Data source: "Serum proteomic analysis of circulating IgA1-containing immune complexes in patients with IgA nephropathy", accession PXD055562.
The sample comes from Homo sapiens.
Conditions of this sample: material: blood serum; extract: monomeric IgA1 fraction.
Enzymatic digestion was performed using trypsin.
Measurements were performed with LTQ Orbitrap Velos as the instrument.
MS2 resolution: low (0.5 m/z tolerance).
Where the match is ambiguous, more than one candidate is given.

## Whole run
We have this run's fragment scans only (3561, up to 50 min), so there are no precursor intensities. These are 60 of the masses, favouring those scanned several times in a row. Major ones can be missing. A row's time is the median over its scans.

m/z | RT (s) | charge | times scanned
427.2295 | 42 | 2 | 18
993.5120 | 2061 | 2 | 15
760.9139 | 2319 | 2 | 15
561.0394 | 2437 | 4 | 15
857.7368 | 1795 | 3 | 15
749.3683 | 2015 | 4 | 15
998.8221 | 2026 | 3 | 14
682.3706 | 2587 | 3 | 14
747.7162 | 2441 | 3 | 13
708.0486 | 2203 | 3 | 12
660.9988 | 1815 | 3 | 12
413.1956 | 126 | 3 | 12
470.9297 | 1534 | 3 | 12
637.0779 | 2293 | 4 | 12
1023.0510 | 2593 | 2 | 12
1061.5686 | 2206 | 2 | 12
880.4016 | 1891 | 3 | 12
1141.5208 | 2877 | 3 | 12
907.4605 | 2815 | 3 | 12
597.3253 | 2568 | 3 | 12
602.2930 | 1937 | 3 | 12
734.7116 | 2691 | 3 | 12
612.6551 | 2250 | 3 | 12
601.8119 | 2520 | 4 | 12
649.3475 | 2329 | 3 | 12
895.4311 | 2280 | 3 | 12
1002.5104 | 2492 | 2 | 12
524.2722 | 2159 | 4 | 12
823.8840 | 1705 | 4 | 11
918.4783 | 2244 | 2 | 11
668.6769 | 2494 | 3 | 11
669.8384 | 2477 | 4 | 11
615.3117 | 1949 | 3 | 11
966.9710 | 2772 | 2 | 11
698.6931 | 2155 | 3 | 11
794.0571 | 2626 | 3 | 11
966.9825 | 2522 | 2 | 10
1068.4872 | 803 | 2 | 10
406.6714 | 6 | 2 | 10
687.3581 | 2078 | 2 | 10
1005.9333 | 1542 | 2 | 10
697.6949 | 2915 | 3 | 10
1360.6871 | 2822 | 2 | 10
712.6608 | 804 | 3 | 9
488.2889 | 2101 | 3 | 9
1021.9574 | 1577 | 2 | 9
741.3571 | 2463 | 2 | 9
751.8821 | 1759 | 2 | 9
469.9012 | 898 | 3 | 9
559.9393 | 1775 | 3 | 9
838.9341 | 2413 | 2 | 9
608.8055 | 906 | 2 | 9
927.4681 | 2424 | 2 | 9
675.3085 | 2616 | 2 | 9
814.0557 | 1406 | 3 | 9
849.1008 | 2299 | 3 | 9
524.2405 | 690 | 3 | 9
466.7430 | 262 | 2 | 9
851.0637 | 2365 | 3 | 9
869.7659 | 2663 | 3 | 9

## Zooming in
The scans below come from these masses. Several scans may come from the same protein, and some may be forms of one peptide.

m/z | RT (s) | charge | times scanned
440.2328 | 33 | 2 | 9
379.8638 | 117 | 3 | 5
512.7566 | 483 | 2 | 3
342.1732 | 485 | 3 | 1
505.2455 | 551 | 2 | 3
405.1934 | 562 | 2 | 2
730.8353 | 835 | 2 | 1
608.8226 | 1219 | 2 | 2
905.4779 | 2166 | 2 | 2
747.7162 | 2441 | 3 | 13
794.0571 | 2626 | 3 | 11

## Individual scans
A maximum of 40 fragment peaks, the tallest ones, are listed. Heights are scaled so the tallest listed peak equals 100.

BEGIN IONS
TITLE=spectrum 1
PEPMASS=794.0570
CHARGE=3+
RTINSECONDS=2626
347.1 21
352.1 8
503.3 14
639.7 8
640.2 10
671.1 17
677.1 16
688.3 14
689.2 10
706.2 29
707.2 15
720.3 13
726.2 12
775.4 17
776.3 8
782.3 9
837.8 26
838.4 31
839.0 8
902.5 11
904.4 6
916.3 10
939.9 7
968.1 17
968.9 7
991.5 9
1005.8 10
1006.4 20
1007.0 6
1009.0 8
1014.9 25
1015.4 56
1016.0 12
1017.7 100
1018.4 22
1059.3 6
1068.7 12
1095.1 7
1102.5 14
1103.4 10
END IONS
Proposed sequence: SCDLEEVMVDALVSNKPEFVR
P(correct): 45%
Also possible: another sequence or form - 55%
Annotated peaks: 1006.4 b(9); 775.4 y(6); 677.1 b(6); 688.3 y(12) 2+; 916.3 b(17) 2+

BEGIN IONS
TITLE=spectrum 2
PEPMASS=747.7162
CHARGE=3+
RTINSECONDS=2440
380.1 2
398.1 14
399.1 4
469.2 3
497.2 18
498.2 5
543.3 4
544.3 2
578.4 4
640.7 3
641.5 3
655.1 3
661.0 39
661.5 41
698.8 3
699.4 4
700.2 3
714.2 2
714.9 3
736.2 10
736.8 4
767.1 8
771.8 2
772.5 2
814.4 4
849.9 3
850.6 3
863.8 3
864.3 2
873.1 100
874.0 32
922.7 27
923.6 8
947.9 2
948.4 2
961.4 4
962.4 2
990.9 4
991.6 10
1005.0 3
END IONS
Proposed sequence: FLHVPDTFEGHFDGVPVISK
P(correct): 99%
Annotated peaks: 873.1 y(16) 2+; 661.0 y(18) 3+; 922.7 y(17) 2+; 497.2 b(4); 398.1 b(3); 498.2 b(4) 13C; 990.9 y(18) 2+; 814.4 y(8); 578.4 y(11) 2+; 543.3 y(5); 399.1 b(3) 13C; 961.4 y(9); 699.4 y(7); 469.2 a(4); 849.9 b(15) 2+; 640.7 b(11) 2+; 962.4 y(9) 13C; 947.9 b(17) 2+; 714.2 b(12) 2+; 544.3 y(5) 13C

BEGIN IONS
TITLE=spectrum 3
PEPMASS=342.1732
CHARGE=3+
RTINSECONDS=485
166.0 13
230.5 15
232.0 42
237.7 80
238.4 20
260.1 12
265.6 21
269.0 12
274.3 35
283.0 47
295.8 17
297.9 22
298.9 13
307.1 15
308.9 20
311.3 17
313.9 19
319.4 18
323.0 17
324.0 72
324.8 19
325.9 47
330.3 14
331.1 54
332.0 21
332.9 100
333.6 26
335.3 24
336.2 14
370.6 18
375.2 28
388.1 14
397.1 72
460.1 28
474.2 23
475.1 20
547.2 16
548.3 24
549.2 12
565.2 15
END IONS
Proposed sequence: none found

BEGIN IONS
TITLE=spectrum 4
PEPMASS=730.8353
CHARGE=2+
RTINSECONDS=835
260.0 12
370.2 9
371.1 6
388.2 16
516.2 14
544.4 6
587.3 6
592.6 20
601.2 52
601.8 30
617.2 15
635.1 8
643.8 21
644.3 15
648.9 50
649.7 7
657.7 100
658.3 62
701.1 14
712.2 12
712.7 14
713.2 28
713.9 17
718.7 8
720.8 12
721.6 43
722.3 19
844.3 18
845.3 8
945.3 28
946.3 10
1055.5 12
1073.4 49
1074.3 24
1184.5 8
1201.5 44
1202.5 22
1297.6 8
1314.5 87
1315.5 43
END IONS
Proposed sequence: not identified

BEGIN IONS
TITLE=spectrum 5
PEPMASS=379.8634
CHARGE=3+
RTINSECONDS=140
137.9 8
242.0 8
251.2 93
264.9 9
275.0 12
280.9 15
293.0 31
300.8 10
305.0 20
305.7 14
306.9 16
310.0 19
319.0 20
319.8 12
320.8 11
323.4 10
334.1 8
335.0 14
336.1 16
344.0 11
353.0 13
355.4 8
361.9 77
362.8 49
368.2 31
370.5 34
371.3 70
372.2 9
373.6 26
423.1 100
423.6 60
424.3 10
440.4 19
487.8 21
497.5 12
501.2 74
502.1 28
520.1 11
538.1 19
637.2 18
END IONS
Proposed sequence: YEGSTVPEKK
P(correct): 95%
Annotated peaks: 423.1 y(8) 2+ or b(8)-H2O 2+; 251.2 y(4) 2+; 501.2 y(4); 293.0 b(2); 502.1 y(4) 13C; 319.0 b(6) 2+; 538.1 b(5); 637.2 b(6); 275.0 y(2) or b(2)-H2O; 300.8 y(5) 2+; 242.0 y(4)-H2O 2+

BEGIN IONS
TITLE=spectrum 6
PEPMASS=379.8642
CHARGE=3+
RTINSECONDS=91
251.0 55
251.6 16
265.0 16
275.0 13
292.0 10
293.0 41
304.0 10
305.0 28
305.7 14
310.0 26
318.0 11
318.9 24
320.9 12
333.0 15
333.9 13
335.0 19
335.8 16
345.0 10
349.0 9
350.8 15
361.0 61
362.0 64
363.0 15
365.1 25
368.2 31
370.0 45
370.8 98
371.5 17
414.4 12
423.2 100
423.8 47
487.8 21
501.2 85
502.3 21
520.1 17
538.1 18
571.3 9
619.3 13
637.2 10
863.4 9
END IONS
The same precursor as scan 5. Recurring here: scan 5's b(2), b(5), b(6), y(4) and y(4) 2+.
Proposed sequence: YEGSTVPEKK
P(correct): 99%
Annotated peaks: 423.2 y(8) 2+; 501.2 y(4); 251.0 y(4) 2+; 293.0 b(2); 502.3 y(4) 13C; 538.1 b(5); 520.1 b(5)-H2O; 265.0 a(2); 275.0 y(2) or b(2)-H2O; 637.2 b(6); 863.4 b(8)

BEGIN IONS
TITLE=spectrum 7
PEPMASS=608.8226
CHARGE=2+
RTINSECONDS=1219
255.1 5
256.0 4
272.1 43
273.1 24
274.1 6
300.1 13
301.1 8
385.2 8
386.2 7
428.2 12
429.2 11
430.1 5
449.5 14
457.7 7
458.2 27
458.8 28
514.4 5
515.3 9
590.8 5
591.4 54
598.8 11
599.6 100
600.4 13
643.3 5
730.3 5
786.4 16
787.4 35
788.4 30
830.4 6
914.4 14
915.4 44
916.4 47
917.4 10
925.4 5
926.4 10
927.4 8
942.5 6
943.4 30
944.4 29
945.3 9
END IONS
Proposed sequence: unknown

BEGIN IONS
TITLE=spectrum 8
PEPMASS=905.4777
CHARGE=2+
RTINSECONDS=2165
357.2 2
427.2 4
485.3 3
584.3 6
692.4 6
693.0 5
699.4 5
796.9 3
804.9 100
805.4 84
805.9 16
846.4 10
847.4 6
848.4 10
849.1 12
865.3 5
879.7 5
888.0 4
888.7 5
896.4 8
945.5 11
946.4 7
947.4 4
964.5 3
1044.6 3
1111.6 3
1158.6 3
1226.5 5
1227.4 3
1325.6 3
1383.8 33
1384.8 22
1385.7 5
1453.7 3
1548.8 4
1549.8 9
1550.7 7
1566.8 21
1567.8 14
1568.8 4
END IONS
Proposed sequence: NSPQPQNVVFDVQIPK
P(correct): 99%
Annotated peaks: 804.9 y(14) 2+; 1383.8 y(12); 1384.8 y(12) 13C; 1566.8 b(14); 1567.8 b(14) 13C; 945.5 y(8); 846.4 y(7); 848.4 b(8)-NH3 or y(15) 2+; 1549.8 b(14)-NH3; 896.4 prec-H2O 2+; 1550.7 b(14)-NH3 13C; 584.3 y(5); 692.4 y(12) 2+; 865.3 b(8); 699.4 y(6); 1226.5 b(11); 1548.8 b(14)-H2O; 427.2 b(4); 964.5 b(9); 1453.7 b(13); 1227.4 b(11) 13C; 1325.6 b(12); 485.3 y(4); 1158.6 y(10); 1111.6 b(10); 1044.6 y(9); 357.2 y(3)

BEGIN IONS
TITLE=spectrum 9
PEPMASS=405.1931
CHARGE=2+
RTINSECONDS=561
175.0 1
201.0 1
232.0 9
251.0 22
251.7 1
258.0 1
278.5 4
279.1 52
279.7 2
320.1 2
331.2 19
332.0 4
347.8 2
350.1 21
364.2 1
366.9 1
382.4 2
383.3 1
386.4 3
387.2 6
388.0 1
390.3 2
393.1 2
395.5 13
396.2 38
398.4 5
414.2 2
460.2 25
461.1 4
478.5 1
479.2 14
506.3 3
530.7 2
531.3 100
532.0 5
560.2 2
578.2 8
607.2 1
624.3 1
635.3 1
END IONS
Proposed sequence: DYAEVGR
P(correct): 99%
Annotated peaks: 531.3 y(5); 279.1 b(2); 396.2 prec-H2O 2+; 460.2 y(4); 251.0 a(2); 350.1 b(3); 331.2 y(3); 479.2 b(4); 232.0 y(2); 578.2 b(5); 560.2 b(5)-H2O; 347.8 y(6) 2+

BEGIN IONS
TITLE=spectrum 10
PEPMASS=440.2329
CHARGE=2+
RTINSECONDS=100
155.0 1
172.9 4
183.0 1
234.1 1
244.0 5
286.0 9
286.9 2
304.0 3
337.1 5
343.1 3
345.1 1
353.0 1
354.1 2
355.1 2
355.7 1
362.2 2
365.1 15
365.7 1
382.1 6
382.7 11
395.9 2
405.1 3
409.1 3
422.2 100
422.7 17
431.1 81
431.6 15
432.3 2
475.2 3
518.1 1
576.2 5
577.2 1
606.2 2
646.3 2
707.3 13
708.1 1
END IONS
Proposed sequence: ATTMIQSK
P(correct): 98%
Annotated peaks: 431.1 prec-H2O 2+; 707.3 y(6); 172.9 b(2); 475.2 y(4); 405.1 b(4); 354.1 y(6) 2+; 646.3 b(6); 708.1 y(6) 13C

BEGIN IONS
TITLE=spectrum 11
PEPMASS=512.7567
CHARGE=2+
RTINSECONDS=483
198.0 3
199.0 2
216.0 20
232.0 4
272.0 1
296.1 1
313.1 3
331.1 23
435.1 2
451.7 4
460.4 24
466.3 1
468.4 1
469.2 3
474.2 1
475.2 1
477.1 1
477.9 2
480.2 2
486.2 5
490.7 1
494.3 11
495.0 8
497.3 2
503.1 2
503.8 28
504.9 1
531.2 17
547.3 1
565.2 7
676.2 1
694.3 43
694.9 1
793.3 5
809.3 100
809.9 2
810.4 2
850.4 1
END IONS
Against scan 9, this peptide measures about 215.13 Da heavier. Recurring here: that scan's y(2) and y(5). Shifted by that mass: scan 9's b(2) to 494.3 (b(4) here), b(3) to 565.2 (b(5) here), b(5) to 793.3 (b(7) here).
Proposed sequence: SKDYAEVGR
P(correct): 99%
Annotated peaks: 809.3 y(7); 694.3 y(6); 503.8 prec-H2O 2+; 460.4 y(8)-H2O 2+ or y(4); 331.1 y(3) or b(3); 216.0 b(2); 531.2 y(5); 494.3 b(4); 565.2 b(5); 793.3 b(7); 232.0 y(2); 198.0 b(2)-H2O; 469.2 y(8) 2+

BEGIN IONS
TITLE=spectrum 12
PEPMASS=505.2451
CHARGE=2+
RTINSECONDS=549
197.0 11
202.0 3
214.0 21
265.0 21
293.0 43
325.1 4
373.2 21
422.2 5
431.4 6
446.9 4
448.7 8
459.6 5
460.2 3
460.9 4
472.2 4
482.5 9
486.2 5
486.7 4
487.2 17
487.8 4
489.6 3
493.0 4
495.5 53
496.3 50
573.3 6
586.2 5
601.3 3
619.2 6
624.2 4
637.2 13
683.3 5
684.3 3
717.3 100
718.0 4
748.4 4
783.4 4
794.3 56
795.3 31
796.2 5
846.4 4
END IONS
Relative to scan 5, this peptide measures about 128.09 Da lighter. The peaks in common include scan 5's b(2) and b(6). Shifted by that mass: scan 5's y(4) to 373.2 (y(3) here).
Proposed sequence: YEGSTVPEK
P(correct): 99%
Annotated peaks: 717.3 y(7); 293.0 b(2); 373.2 y(3); 265.0 a(2); 637.2 b(6); 619.2 b(6)-H2O; 573.3 y(5); 472.2 y(4); 846.4 y(8)

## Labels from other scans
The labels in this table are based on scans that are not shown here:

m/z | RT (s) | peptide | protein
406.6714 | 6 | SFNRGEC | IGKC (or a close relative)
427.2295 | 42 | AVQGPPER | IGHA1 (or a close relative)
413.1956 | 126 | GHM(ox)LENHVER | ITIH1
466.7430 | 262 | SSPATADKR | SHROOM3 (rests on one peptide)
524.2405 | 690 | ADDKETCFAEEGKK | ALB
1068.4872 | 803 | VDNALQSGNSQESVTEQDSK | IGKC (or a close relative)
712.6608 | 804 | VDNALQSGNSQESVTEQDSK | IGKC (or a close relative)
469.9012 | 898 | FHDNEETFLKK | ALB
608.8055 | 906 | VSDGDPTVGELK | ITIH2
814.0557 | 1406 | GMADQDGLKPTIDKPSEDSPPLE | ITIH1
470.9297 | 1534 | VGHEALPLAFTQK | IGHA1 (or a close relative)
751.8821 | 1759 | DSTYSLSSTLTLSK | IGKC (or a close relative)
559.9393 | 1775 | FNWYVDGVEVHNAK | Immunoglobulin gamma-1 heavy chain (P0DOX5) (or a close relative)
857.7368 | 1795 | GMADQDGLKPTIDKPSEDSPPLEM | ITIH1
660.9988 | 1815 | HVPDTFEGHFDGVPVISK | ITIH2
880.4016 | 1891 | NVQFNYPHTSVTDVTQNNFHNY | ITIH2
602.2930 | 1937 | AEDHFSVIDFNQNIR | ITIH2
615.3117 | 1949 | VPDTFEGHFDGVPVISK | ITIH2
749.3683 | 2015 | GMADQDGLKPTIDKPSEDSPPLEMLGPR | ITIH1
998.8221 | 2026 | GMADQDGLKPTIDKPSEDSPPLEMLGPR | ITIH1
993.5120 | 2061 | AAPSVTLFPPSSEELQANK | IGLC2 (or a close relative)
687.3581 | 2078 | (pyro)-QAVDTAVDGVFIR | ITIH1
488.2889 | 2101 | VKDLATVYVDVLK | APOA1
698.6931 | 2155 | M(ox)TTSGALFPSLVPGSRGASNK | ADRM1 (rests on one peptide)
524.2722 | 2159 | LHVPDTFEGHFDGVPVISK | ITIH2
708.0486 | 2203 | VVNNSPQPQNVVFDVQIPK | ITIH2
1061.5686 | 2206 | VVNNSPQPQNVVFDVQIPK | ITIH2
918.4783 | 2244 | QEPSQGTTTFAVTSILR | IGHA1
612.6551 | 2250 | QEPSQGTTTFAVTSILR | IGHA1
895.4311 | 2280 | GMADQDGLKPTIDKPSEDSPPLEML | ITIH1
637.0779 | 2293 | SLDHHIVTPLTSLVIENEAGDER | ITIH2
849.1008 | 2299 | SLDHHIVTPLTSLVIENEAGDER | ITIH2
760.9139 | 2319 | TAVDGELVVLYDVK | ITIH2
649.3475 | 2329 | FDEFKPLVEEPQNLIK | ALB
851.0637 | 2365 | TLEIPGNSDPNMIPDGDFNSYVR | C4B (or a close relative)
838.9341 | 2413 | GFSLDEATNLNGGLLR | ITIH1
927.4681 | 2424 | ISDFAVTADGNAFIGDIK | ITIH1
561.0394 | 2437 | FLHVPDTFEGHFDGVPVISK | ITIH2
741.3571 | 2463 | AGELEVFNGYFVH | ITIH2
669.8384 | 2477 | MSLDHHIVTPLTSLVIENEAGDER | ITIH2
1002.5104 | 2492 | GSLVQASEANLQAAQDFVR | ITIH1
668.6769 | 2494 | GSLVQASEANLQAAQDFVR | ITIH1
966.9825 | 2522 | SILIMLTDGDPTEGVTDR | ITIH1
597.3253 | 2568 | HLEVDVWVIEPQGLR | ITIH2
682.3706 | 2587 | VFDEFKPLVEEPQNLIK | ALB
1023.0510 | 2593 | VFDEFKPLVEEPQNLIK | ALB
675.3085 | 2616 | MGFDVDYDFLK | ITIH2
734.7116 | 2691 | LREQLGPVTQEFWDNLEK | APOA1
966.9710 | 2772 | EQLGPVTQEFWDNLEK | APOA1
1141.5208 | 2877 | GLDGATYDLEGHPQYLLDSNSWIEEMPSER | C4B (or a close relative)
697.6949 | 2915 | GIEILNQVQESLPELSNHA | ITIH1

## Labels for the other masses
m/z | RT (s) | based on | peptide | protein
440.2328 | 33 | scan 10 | ATTMIQSK | ITIH2
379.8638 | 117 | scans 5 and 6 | YEGSTVPEKK | HP
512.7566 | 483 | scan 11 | SKDYAEVGR | HP
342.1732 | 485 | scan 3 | no label | -
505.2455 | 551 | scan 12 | YEGSTVPEK | HP
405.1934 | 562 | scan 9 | DYAEVGR | HP
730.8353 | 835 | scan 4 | no label | -
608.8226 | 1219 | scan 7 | no label | -
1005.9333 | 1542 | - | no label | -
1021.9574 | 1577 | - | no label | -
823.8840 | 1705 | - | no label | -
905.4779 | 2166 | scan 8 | NSPQPQNVVFDVQIPK | ITIH2
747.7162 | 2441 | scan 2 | FLHVPDTFEGHFDGVPVISK | ITIH2
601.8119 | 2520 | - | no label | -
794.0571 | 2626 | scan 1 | SCDLEEVMVDALVSNKPEFVR (only a guess) | TRPM5, if the peptide is right
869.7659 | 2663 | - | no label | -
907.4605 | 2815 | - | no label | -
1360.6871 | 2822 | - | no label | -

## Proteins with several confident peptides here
- Scans 2, 8 and 10: 3 peptides of Inter-alpha-trypsin inhibitor heavy chain H2 (ITIH2, P19823). These scans cover residues 86-93, 97-112 and 223-242 of its 946 residues.
- Scans 5, 6, 9, 11 and 12: 4 peptides of Haptoglobin (HP, P00738). These scans cover residues 269-277 and 313-322 of its 406 residues.